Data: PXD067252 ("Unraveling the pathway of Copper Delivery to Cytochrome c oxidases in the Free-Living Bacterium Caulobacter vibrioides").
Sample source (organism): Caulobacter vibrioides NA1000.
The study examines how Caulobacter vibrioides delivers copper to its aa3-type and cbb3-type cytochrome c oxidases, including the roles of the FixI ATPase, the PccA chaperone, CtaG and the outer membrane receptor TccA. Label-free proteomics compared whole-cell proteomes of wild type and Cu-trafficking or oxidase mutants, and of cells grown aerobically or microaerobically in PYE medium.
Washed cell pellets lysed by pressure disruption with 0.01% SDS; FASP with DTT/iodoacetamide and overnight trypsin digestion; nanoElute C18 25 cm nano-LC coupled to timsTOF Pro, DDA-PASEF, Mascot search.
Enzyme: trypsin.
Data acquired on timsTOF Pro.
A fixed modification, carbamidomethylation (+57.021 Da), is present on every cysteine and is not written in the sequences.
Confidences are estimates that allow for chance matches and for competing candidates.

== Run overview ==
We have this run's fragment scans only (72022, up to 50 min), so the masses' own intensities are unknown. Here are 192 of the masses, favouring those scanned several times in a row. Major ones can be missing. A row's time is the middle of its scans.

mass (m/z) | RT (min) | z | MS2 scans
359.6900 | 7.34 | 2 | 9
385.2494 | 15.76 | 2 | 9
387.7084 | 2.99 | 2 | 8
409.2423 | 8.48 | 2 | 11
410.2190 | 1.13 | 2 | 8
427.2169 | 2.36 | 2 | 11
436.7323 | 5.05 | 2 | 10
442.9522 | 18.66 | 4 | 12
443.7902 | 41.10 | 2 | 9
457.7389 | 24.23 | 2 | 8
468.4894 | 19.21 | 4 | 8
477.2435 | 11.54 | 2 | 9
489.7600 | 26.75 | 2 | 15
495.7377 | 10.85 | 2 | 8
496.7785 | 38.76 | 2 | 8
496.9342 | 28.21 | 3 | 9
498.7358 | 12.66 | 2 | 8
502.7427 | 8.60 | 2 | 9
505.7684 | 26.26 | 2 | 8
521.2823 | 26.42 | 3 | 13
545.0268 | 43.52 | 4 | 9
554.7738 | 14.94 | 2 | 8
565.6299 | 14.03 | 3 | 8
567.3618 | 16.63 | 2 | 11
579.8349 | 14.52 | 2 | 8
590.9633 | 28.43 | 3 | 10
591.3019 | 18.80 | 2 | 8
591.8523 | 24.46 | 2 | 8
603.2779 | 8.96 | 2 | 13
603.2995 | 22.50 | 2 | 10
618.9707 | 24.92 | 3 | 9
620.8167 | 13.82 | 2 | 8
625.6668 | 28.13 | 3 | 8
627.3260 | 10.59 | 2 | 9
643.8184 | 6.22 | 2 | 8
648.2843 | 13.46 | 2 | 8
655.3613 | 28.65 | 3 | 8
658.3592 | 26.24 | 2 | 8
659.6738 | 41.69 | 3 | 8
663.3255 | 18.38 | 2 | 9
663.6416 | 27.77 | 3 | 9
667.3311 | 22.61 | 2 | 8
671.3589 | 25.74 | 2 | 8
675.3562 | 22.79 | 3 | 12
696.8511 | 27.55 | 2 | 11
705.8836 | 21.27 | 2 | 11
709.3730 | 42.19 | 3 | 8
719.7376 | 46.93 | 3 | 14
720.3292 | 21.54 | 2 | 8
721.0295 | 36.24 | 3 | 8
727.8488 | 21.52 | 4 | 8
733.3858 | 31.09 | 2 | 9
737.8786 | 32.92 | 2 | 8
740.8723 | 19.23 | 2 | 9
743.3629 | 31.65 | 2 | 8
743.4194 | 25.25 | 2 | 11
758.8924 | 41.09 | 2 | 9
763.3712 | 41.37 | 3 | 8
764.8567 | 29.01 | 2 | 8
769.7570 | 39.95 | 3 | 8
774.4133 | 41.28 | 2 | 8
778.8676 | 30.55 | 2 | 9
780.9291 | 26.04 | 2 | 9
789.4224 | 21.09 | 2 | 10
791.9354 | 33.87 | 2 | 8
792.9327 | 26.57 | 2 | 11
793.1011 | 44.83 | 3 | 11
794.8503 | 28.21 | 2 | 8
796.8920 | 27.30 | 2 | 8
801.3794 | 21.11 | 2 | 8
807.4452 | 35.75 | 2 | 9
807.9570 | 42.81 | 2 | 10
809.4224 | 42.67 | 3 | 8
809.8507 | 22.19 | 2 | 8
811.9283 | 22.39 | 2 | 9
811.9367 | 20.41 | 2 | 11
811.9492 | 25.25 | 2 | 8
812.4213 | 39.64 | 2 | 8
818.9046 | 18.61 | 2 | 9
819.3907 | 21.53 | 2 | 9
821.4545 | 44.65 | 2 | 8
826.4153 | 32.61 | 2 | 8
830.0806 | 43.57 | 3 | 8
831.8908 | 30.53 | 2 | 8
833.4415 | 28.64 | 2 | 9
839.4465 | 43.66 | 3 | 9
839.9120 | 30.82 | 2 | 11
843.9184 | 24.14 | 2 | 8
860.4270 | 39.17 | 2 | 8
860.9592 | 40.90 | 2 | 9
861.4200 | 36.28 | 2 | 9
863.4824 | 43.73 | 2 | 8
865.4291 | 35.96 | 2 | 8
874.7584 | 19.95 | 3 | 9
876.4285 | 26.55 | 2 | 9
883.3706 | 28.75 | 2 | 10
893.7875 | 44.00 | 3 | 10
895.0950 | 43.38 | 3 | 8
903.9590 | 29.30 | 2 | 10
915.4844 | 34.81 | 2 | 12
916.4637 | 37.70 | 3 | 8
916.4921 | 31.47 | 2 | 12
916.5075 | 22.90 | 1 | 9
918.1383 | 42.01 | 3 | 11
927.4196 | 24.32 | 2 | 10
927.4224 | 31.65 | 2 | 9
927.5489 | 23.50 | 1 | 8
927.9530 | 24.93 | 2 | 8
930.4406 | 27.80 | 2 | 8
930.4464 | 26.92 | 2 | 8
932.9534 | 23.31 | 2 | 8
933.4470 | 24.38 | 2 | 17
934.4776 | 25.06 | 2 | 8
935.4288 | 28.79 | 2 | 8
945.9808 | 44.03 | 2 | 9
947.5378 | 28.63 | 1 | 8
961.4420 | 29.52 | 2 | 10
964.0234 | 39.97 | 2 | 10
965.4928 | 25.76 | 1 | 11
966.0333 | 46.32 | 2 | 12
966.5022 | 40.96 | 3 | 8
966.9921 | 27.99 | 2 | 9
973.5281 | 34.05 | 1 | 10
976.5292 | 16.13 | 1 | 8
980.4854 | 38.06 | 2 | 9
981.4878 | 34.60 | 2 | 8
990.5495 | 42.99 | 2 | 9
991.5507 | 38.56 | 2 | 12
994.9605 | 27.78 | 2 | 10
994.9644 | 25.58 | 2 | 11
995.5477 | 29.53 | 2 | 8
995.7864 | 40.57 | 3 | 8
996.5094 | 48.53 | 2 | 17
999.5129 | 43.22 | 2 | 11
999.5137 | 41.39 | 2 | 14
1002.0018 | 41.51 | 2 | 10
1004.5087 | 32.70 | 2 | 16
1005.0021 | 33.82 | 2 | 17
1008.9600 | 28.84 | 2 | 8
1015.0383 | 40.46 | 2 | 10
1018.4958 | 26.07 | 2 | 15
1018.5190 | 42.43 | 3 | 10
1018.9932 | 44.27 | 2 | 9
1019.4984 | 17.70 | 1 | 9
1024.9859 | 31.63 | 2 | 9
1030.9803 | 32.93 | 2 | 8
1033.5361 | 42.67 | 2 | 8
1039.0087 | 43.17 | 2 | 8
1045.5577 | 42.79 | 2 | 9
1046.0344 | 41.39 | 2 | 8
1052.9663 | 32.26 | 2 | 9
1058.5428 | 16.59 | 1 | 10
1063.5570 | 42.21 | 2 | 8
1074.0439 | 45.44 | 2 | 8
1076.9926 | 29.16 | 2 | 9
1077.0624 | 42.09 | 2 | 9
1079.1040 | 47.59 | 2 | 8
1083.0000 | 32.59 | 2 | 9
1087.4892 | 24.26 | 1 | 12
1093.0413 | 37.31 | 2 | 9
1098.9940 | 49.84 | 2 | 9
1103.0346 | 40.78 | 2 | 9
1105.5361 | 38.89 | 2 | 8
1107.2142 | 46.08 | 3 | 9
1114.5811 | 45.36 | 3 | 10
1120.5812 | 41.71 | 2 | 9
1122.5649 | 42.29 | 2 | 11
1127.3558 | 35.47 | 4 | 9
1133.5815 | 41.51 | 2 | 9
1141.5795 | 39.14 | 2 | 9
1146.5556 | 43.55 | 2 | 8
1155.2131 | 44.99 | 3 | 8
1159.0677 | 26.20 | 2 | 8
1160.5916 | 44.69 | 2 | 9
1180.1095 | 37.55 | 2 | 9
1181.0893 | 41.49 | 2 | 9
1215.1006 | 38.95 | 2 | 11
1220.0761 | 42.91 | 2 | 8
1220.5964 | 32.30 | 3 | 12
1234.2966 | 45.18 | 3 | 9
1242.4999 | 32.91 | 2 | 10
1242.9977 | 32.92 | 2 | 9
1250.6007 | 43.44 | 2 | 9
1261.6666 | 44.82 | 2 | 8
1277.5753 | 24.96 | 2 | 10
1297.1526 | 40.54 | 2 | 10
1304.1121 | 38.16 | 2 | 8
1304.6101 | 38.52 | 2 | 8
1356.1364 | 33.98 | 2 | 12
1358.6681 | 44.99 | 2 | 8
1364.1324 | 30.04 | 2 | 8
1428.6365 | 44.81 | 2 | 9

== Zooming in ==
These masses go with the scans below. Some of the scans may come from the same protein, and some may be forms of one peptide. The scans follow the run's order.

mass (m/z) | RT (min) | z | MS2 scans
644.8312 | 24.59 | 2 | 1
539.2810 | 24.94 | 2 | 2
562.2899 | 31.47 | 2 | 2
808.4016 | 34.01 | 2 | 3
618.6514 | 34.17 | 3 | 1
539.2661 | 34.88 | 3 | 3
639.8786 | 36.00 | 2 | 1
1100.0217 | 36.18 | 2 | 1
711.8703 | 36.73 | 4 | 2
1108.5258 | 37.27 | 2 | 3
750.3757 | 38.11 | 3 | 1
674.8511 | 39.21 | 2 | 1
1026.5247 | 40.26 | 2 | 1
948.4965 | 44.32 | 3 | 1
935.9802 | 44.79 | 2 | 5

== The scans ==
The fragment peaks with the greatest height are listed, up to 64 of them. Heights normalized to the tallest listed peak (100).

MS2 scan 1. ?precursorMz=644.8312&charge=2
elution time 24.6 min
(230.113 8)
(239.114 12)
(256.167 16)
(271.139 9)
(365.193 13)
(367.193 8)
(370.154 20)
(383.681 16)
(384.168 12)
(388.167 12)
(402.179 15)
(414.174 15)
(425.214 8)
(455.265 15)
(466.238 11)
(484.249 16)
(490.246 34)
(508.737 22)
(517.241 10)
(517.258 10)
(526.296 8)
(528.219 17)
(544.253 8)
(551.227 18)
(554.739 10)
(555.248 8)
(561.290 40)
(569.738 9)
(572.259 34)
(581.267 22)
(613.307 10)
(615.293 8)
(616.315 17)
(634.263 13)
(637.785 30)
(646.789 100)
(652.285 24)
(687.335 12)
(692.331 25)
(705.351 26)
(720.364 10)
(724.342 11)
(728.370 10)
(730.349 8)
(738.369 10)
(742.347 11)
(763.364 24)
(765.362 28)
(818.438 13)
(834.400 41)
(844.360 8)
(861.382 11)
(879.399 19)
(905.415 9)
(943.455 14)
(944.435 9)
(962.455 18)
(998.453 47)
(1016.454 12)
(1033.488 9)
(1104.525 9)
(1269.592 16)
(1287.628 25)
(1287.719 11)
Identified fragments: -
Likeliest peptide: no peptide assigned

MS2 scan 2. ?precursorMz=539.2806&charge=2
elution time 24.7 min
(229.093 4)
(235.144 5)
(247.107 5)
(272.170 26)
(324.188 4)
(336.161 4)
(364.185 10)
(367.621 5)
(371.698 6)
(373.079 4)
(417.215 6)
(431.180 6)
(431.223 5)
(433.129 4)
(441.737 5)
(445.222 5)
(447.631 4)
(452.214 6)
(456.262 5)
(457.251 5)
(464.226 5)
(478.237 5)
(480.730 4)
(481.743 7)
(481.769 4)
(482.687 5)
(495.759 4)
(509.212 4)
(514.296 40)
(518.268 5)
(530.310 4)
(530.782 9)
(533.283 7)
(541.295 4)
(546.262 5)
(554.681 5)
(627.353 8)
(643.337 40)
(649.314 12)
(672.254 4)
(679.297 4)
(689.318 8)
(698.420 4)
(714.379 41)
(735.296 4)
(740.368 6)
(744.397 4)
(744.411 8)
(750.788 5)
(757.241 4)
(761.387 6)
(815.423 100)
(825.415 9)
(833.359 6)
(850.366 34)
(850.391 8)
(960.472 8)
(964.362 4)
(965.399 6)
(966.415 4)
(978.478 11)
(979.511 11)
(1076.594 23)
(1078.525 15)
Identified fragments: a2 (235.144), y2 (272.170), b3 (364.185), b4-H2O (417.215), y4 (514.296), y5 (643.337), y6 (714.379), y7 (815.423), y8-H2O (960.472), y8 (978.478)
Likeliest peptide: VYTAEIEPR
ID confidence: secure
Protein: AlphaE superfamily protein (CCNA_01673, A0A0H3C9Z8)

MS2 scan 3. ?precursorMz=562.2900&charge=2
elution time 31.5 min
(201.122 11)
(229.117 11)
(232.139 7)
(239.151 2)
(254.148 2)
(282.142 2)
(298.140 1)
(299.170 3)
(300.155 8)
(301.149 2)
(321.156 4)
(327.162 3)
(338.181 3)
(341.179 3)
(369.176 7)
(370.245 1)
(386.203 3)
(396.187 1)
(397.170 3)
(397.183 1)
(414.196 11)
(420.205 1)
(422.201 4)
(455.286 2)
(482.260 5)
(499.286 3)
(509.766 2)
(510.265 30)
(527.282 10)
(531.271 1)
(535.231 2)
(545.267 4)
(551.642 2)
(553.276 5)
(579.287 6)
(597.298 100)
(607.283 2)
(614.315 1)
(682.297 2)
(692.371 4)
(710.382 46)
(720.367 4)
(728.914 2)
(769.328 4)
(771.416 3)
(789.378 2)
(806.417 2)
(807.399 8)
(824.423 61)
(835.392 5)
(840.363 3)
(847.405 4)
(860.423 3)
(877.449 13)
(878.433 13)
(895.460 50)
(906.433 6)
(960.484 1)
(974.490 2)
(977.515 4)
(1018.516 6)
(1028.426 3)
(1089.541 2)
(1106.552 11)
Identified fragments: a2 (201.122), b2 (229.117), b3-H2O (282.142), internal LAN (299.170), b3 (300.155), y2-NH3 (321.156), y2 (338.181), a4 (386.203), b4-H2O (396.187), b4-NH3 (397.170), b4 (414.196), y3-NH3 (422.201), a5 (499.286), y4 (510.265), b5 (527.282), y5-H2O (579.287), y5 (597.298), b6 (614.315), y6-H2O (692.371), y6 (710.382), y7-H2O (806.417), y7-NH3 (807.399), y7 (824.423), y8-H2O (877.449), y8-NH3 (878.433), y8 (895.460)
Likeliest peptide: DLANLSATYR
ID confidence: secure
Protein: Vitamin B12 receptor (CCNA_01826, A0A0H3C7I0)

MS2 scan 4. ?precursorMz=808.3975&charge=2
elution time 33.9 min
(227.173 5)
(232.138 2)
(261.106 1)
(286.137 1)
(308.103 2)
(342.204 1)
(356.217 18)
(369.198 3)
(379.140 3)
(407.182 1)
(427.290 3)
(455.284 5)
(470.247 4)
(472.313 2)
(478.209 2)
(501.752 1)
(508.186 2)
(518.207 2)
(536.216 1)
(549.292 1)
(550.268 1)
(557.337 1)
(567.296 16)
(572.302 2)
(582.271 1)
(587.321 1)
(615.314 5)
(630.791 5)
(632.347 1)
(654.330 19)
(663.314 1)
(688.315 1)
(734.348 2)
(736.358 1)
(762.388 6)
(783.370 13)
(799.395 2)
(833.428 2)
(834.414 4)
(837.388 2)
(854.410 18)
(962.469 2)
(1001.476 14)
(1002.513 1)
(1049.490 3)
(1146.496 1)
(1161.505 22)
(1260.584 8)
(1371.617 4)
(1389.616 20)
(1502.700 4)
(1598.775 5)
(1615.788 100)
Identified fragments: b2 (227.173), y2 (232.138), internal SPT (286.137), internal CF (308.103), b3 (356.217), y3 (369.198), internal CFA (379.140), a4 (427.290), b4 (455.284), y4 (470.247), internal VCFA (478.209), internal CFAE (508.186), internal EVCF (536.216), y5-H2O (549.292), y5-NH3 (550.268), y5 (567.296), a5 (587.321), b5 (615.314), y11++ (630.791), y6 (654.330), b6 (762.388), y7 (783.370), precursor-H2O++ (799.395), b7 (833.428), y8-NH3 (837.388), y8 (854.410), b8 (962.469), y9 (1001.476), b9 (1049.490), y10 (1161.505), y11 (1260.584), y12-H2O (1371.617), y12 (1389.616), y13 (1502.700), precursor (1615.788)
Likeliest peptide: LLEVCFAESPTHGR
ID confidence: secure
Protein: AlphaE superfamily protein (CCNA_01673, A0A0H3C9Z8)

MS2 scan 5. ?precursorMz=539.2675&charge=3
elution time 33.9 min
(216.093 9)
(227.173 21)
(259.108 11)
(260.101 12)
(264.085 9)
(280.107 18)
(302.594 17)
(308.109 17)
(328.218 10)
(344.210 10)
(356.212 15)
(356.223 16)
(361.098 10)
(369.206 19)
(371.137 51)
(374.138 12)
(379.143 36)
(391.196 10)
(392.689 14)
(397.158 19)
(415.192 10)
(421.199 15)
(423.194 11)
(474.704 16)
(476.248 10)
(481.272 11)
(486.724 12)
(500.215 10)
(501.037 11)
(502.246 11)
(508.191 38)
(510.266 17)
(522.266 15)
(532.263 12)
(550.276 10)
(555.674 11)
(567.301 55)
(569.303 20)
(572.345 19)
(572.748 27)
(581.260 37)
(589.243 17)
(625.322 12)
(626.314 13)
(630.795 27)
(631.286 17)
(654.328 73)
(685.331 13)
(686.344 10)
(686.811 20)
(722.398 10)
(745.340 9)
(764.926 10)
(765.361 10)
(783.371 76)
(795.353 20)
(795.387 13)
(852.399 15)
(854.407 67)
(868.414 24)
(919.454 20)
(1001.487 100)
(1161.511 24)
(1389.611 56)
The same neutral mass as scan 4, at another charge and at about the same time. Recurring here: scan 4's y5, y6, y7, y8, y9, y10, y11++ and y12.
Identified fragments: b2 (227.173), internal CF (308.109), a3 (328.218), b3 (356.223), y3 (369.206), internal CFA (379.143), y5-NH3 (550.276), y5 (567.301), y10-NH3++ (572.748), y10++ (581.260), y11++ (630.795), y6 (654.328), y12-NH3++ (686.811), y7-H2O (765.361), y7 (783.371), y8 (854.407), y9 (1001.487), y10 (1161.511), y12 (1389.611)
Likeliest peptide: LLEVCFAESPTHGR
ID confidence: secure
Protein: AlphaE superfamily protein (CCNA_01673, A0A0H3C9Z8)

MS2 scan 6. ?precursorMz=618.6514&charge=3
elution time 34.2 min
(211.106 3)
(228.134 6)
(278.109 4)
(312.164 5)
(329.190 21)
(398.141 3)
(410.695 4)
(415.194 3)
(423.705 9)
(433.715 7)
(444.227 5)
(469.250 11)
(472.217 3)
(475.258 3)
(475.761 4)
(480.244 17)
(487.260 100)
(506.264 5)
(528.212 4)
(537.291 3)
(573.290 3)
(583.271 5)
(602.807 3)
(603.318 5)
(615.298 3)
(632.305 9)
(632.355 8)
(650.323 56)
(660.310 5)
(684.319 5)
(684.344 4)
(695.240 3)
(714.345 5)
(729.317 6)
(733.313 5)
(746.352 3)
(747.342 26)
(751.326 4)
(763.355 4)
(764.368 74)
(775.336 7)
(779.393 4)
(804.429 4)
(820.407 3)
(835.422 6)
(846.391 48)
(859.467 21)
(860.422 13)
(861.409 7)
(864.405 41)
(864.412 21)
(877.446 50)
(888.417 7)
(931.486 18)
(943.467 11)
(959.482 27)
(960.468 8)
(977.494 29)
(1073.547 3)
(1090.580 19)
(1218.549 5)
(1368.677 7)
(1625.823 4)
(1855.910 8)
Identified fragments: b2-H2O (211.106), internal LN (228.134), y3-NH3 (312.164), y3 (329.190), b7-H2O++ (423.705), y5-H2O (469.250), b8-H2O++ (480.244), y5 (487.260), y10-H2O++ (537.291), b10++ (602.807), y6-H2O (632.305), y6 (650.323), b11++ (684.344), y7-H2O (746.352), y7-NH3 (747.342), b6 (763.355), y7 (764.368), b7-H2O (846.391), y8-NH3 (860.422), b7 (864.412), y8 (877.446), b8-H2O (959.482), b8-NH3 (960.468), b8 (977.494), b9-NH3 (1073.547), b9 (1090.580), y14 (1625.823)
Likeliest peptide: LDKDYQTILNYGTPGR
ID confidence: secure
Protein: Vitamin B12 receptor (CCNA_01826, A0A0H3C7I0)

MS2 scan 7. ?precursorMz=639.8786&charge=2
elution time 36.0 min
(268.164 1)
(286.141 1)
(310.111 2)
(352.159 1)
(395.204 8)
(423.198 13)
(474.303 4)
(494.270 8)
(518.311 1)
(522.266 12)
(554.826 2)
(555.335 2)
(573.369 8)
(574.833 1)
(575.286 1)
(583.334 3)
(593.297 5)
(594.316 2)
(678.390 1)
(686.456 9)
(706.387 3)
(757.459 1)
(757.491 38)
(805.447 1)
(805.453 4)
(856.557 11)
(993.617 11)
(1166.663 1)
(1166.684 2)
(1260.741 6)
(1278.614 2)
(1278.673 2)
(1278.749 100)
Identified fragments: b3 (286.141), internal DHV (352.159), a4 (395.204), b4 (423.198), y4 (474.303), a5 (494.270), b5 (522.266), y10++ (554.826), y5 (573.369), b6-H2O (575.286), y11++ (583.334), b6 (593.297), a7 (678.390), y6 (686.456), b7 (706.387), y7 (757.491), b8 (805.453), y8 (856.557), y9 (993.617), precursor (1278.749)
Likeliest peptide: LGDHVALVSVLR
ID confidence: secure
Protein: AlphaE superfamily protein (CCNA_01673, A0A0H3C9Z8)

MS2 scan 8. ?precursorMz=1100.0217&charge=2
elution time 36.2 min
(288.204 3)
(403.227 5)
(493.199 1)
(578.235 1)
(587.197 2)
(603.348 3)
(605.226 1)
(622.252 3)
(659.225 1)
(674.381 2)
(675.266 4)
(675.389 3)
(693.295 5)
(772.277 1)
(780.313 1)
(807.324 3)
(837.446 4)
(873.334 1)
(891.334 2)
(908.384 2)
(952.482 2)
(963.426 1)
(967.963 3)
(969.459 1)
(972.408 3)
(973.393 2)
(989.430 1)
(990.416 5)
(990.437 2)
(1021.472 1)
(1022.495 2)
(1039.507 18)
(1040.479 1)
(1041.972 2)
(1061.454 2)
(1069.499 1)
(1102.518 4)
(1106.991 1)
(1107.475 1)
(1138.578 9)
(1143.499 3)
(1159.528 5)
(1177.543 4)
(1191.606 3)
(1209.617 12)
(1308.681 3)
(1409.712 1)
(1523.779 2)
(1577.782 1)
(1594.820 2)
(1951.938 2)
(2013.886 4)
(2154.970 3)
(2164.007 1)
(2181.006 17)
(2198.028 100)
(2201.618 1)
Identified fragments: y2 (288.204), y3 (403.227), b4 (493.199), y5 (603.348), b5-NH3 (605.226), b5 (622.252), y6 (674.381), b6-H2O (675.266), b6 (693.295), b7-H2O (772.277), y7 (837.446), b8-H2O (873.334), b8 (891.334), y8 (952.482), y18++ (967.963), b9-H2O (972.408), b9-NH3 (973.393), b9 (990.416), y9-NH3 (1022.495), y9 (1039.507), y19-H2O++ (1040.479), b10 (1061.454), y10 (1138.578), b11-NH3 (1143.499), y11-H2O (1191.606), y11 (1209.617), y12 (1308.681), y13 (1409.712), y15 (1577.782)
Likeliest peptide: TYNNEAN[Ammonia-loss]TVAVSDYATVDLR
ID confidence: outside chance
Protein: Vitamin B12 receptor (CCNA_01826, A0A0H3C7I0), if the peptide is right

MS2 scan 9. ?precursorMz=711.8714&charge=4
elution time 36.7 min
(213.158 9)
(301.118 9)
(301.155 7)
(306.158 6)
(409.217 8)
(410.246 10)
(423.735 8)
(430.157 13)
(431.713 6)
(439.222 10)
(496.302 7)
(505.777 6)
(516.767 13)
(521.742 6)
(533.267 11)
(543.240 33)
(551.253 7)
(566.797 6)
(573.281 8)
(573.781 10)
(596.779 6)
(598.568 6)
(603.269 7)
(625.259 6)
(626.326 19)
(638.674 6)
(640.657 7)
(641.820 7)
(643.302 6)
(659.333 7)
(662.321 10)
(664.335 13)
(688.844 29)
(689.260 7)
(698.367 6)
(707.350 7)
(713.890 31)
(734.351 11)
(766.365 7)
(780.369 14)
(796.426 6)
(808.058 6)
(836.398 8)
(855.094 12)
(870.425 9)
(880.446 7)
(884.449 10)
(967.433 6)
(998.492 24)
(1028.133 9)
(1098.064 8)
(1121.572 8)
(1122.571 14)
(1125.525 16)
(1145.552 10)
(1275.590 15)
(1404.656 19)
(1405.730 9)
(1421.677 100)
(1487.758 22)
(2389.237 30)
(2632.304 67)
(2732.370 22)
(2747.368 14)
Identified fragments: b2 (213.158), y3-H2O (301.155), y11++ (573.281), y11++ isotope (573.781), y6 (626.326), b9 (796.426), y10 (998.492), y11 (1145.552), b15 (1487.758), y23 (2389.237), y26 (2632.304)
Likeliest peptide: LVAGDPVSGHRPSVDVLFN[Deamidated]SVAHAVGDK
ID confidence: uncertain
Protein: Protein-glutamate methylesterase/protein-glutamine glutaminase 1 (cheB1, O87717), if the peptide is right

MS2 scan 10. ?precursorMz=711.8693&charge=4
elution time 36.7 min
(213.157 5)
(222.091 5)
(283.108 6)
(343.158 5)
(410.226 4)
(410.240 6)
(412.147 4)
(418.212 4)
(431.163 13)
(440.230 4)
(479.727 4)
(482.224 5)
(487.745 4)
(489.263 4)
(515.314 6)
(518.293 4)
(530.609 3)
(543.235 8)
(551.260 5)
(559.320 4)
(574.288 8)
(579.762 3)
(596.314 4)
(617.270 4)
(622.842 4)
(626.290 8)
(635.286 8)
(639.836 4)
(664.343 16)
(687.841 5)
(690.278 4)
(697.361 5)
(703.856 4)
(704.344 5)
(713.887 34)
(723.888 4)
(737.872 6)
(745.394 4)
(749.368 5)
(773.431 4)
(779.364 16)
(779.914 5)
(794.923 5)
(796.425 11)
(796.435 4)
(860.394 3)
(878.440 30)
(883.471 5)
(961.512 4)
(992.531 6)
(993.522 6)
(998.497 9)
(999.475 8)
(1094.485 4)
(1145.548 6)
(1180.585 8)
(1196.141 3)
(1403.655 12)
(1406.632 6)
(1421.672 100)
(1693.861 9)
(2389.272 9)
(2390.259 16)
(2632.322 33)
Identified fragments: b2 (213.157), y5 (489.263), y7 (697.361), b9 (796.425), y8 (796.435), y17++ (878.440), y9 (883.471), y10 (998.497), y11 (1145.548), y23 (2389.272), y23 isotope (2390.259), y26 (2632.322)
Likeliest peptide: LVAGDPVSGHRPSVDVLFN[Deamidated]SVAHAVGDK
ID confidence: probable
Protein: Protein-glutamate methylesterase/protein-glutamine glutaminase 1 (cheB1, O87717)

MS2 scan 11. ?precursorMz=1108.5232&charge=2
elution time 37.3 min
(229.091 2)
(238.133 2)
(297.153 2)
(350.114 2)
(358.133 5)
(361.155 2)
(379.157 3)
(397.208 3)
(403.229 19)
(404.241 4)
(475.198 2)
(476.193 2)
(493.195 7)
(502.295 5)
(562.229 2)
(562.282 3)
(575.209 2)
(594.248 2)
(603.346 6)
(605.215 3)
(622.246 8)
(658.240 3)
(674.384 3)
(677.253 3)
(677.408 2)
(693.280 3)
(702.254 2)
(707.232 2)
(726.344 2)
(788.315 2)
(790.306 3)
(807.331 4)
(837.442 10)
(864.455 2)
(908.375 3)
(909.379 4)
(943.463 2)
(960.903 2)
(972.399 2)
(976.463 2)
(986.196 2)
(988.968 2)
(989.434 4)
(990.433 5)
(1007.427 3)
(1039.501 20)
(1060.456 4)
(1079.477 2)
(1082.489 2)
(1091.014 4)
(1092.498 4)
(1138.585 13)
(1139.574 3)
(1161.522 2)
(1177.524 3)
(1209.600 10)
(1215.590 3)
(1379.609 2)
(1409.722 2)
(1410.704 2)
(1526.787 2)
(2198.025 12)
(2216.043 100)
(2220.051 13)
Identified fragments: internal NNE (358.133), b3-H2O (361.155), b3 (379.157), y3 (403.229), b4-H2O (475.198), b4 (493.195), y4 (502.295), a5 (594.248), y5 (603.346), b5-NH3 (605.215), b5 (622.246), y6 (674.384), b6 (693.280), b7-NH3 (790.306), b7 (807.331), y7 (837.442), b8 (908.375), y18++ (976.463), b9-H2O (989.434), b9-NH3 (990.433), b9 (1007.427), y9 (1039.501), b10-H2O (1060.456), y10 (1138.585), y11 (1209.600), b13 (1379.609), y13 (1409.722), precursor (2216.043)
Likeliest peptide: TYNNEANTVAVSDYATVDLR
ID confidence: secure
Protein: Vitamin B12 receptor (CCNA_01826, A0A0H3C7I0)

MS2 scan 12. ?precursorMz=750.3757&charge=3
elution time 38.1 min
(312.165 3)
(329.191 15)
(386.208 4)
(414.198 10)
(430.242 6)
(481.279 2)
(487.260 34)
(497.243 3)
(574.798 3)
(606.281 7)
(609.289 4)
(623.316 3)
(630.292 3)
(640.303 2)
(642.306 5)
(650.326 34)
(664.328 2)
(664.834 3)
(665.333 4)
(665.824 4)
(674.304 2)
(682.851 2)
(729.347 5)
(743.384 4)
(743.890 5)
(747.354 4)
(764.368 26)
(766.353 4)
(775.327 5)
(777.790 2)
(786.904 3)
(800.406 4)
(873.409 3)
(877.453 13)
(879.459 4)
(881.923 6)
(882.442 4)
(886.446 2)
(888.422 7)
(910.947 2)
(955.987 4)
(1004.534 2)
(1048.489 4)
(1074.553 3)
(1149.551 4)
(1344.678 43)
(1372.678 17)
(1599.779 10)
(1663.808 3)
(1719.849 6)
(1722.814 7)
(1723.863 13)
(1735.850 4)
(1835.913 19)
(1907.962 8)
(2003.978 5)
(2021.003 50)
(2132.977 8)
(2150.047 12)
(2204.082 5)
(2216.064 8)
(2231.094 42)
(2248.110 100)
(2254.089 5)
Compared with scan 6, this peptide measures about 395.17 Da heavier. Shared peaks include that scan's y3, y5, y6, y7 and y8. Shifted by that mass, divided by the ion's charge: that scan's b8 to 1372.678 (b12 here), b10++ to 800.406 (b14++ here), b11++ to 881.923 (b15++ here), y14 to 2021.003 (y18 here).
Identified fragments: y3-NH3 (312.165), y3 (329.191), b4 (414.198), y4 (430.242), y5 (487.260), b11++ (630.292), b6 (642.306), y6 (650.326), y12++ (682.851), b13++ (743.384), b13++ isotope (743.890), y7-NH3 (747.354), y7 (764.368), b14++ (800.406), b15-NH3++ (873.409), y8 (877.453), b15++ (881.923), b9 (1048.489), a12 (1344.678), b12 (1372.678), b14 (1599.779), y15 (1722.814), y16 (1835.913), y18-NH3 (2003.978), y18 (2021.003), y19 (2150.047)
Likeliest peptide: VENALDKDYQT[Dehydrated]ILNYGTPGR
ID confidence: favoured
Protein: Vitamin B12 receptor (CCNA_01826, A0A0H3C7I0), if the peptide is right

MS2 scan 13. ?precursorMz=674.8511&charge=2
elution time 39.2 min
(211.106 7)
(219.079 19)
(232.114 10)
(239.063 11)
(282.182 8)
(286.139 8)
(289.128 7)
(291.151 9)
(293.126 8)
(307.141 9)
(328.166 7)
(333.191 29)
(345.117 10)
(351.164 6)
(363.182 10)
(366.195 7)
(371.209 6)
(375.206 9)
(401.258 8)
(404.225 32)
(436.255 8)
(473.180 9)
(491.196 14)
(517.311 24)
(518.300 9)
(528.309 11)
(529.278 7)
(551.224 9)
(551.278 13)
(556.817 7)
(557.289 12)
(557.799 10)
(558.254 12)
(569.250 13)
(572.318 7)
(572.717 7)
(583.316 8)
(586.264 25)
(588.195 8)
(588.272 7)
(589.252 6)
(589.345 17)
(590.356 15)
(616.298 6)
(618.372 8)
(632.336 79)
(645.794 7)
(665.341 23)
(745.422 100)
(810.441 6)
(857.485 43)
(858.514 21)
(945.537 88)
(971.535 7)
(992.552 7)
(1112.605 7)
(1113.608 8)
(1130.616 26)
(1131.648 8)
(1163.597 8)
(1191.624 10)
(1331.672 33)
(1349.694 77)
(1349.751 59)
Identified fragments: b2 (219.079), y3 (333.191), y4 (404.225), b5-H2O (473.180), b5 (491.196), y5 (517.311), y11-H2O++ (556.817), b6-H2O (586.264), y6 (632.336), y7 (745.422), y8 (858.514), y9 (945.537), y11-H2O (1112.605), y11-NH3 (1113.608), y11 (1130.616)
Likeliest peptide: SMGQSILDLASAR
ID confidence: secure
Protein: Protein-glutamate methylesterase/protein-glutamine glutaminase 1 (cheB1, O87717)

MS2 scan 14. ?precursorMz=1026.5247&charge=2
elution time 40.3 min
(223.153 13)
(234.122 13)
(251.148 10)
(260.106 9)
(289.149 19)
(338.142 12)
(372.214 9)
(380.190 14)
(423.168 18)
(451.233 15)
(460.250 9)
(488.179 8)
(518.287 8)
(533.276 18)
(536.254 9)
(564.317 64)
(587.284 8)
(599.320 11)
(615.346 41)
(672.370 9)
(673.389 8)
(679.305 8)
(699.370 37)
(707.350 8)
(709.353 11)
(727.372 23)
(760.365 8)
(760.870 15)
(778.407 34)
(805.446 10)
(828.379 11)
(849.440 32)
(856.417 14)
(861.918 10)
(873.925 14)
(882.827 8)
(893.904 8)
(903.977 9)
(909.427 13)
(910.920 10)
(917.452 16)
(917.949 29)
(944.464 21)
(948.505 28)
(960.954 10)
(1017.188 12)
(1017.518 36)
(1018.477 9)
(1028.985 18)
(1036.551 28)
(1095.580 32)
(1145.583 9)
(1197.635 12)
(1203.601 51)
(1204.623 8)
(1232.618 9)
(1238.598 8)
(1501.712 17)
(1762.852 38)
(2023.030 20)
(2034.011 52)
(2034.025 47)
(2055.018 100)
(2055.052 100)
Identified fragments: a2 (223.153), b2 (251.148), internal HEA (338.142), b3 (380.190), b4 (451.233), y4 (518.287), b5 (564.317), y5 (615.346), b6-H2O (709.353), b6 (727.372), y6 (778.407), y7 (849.440), b7 (856.417), y8 (948.505), precursor-H2O++ (1017.518), y9 (1095.580), b10 (1203.601)
Likeliest peptide: IHEAIYETFVAYPLETR
ID confidence: secure
Protein: AlphaE superfamily protein (CCNA_01673, A0A0H3C9Z8)

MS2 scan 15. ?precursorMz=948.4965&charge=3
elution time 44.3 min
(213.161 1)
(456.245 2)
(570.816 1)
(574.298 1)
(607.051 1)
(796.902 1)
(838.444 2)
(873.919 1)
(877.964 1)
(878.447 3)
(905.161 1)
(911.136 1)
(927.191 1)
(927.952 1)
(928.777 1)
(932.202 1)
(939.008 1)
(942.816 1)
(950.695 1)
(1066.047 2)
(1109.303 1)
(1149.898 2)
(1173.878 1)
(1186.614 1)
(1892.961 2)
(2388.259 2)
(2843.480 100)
Against scan 10, the neutral mass is about 0.98 Da lighter. The peaks in common include scan 10's b2. Moved by the same mass, divided by the ion's charge: that scan's y17++ to 877.964, y23 to 2388.259.
Identified fragments: b2 (213.161), b5 (456.245), y17++ (877.964), precursor-NH3+++ (942.816), y23 (2388.259), precursor (2843.480)
Likeliest peptide: LVAGDPVSGHRPSVDVLFNSVAHAVGDK
ID confidence: uncertain
Protein: Protein-glutamate methylesterase/protein-glutamine glutaminase 1 (cheB1, O87717), if the peptide is right

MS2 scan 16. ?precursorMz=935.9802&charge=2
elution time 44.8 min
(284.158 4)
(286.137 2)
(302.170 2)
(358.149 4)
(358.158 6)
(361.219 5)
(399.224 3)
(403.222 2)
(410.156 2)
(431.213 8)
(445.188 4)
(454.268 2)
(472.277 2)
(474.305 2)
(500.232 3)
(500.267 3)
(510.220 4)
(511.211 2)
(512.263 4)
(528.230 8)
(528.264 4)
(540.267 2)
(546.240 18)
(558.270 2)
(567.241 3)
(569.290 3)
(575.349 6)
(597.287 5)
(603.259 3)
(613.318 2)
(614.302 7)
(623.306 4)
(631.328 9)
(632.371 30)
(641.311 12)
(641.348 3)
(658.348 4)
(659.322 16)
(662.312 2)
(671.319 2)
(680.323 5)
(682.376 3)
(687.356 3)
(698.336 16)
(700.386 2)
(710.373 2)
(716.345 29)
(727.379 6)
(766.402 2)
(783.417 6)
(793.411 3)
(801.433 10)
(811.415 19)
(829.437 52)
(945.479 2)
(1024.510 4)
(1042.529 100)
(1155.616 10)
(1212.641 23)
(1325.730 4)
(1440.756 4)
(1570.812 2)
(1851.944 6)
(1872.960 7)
Identified fragments: b6-H2O (540.267), b6 (558.270), y11-NH3++ (569.290), b8-H2O (698.336), b8 (716.345), y14 (1440.756)
Likeliest peptide: AMGAVQASPELVALGQDGR via the M+1 peak
ID confidence: uncertain
Competing matches: AMERLLSEPTTPADLAR [outside chance]
Protein: Ti-type conjugative transfer relaxase TraA (B7Z12_19040, A0A258CU57), if the peptide is right

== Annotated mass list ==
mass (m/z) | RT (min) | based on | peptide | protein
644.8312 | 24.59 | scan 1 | unknown | -
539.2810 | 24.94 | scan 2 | VYTAEIEPR | AlphaE superfamily protein (A0A0H3C9Z8)
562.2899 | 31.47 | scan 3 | DLANLSATYR | Vitamin B12 receptor (A0A0H3C7I0)
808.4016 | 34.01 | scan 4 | LLEVCFAESPTHGR | AlphaE superfamily protein (A0A0H3C9Z8)
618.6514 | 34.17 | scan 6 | LDKDYQTILNYGTPGR | Vitamin B12 receptor (A0A0H3C7I0)
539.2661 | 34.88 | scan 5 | LLEVCFAESPTHGR | AlphaE superfamily protein (A0A0H3C9Z8)
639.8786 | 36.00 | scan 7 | LGDHVALVSVLR | AlphaE superfamily protein (A0A0H3C9Z8)
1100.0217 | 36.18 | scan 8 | TYNNEAN[Ammonia-loss]TVAVSDYATVDLR (only a guess) | Vitamin B12 receptor (A0A0H3C7I0), if the peptide is right
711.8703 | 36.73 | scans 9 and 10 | LVAGDPVSGHRPSVDVLFN[Deamidated]SVAHAVGDK | cheB1
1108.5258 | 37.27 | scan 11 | TYNNEANTVAVSDYATVDLR | Vitamin B12 receptor (A0A0H3C7I0)
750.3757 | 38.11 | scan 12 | VENALDKDYQT[Dehydrated]ILNYGTPGR (uncertain) | Vitamin B12 receptor (A0A0H3C7I0), if the peptide is right
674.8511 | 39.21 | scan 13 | SMGQSILDLASAR | cheB1
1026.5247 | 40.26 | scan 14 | IHEAIYETFVAYPLETR | AlphaE superfamily protein (A0A0H3C9Z8)
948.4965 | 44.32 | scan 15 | LVAGDPVSGHRPSVDVLFNSVAHAVGDK (uncertain) | cheB1, if the peptide is right
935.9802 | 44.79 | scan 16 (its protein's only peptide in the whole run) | AMGAVQASPELVALGQDGR via the M+1 peak (only a guess) | Ti-type conjugative transfer relaxase TraA (A0A258CU57), if the peptide is right (rests on one peptide)

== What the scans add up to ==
- Scans 2, 4, 5, 7 and 14: 4 peptides of AlphaE superfamily protein (CCNA_01673, A0A0H3C9Z8). These scans cover residues 172-197, 208-216 and 296-312 of its 315 residues.
- Scans 3, 6 and 11: 3 peptides of Vitamin B12 receptor (CCNA_01826, A0A0H3C7I0). These scans cover residues 561-570, 587-606 and 625-640 of its 650 residues. Scans 8 and 12 may belong here too.
- Scans 10 and 13: 2 peptides of Protein-glutamate methylesterase/protein-glutamine glutaminase 1 (cheB1, O87717). These scans cover residues 246-273 and 331-343 of its 344 residues. Scans 9 and 15 may belong here too.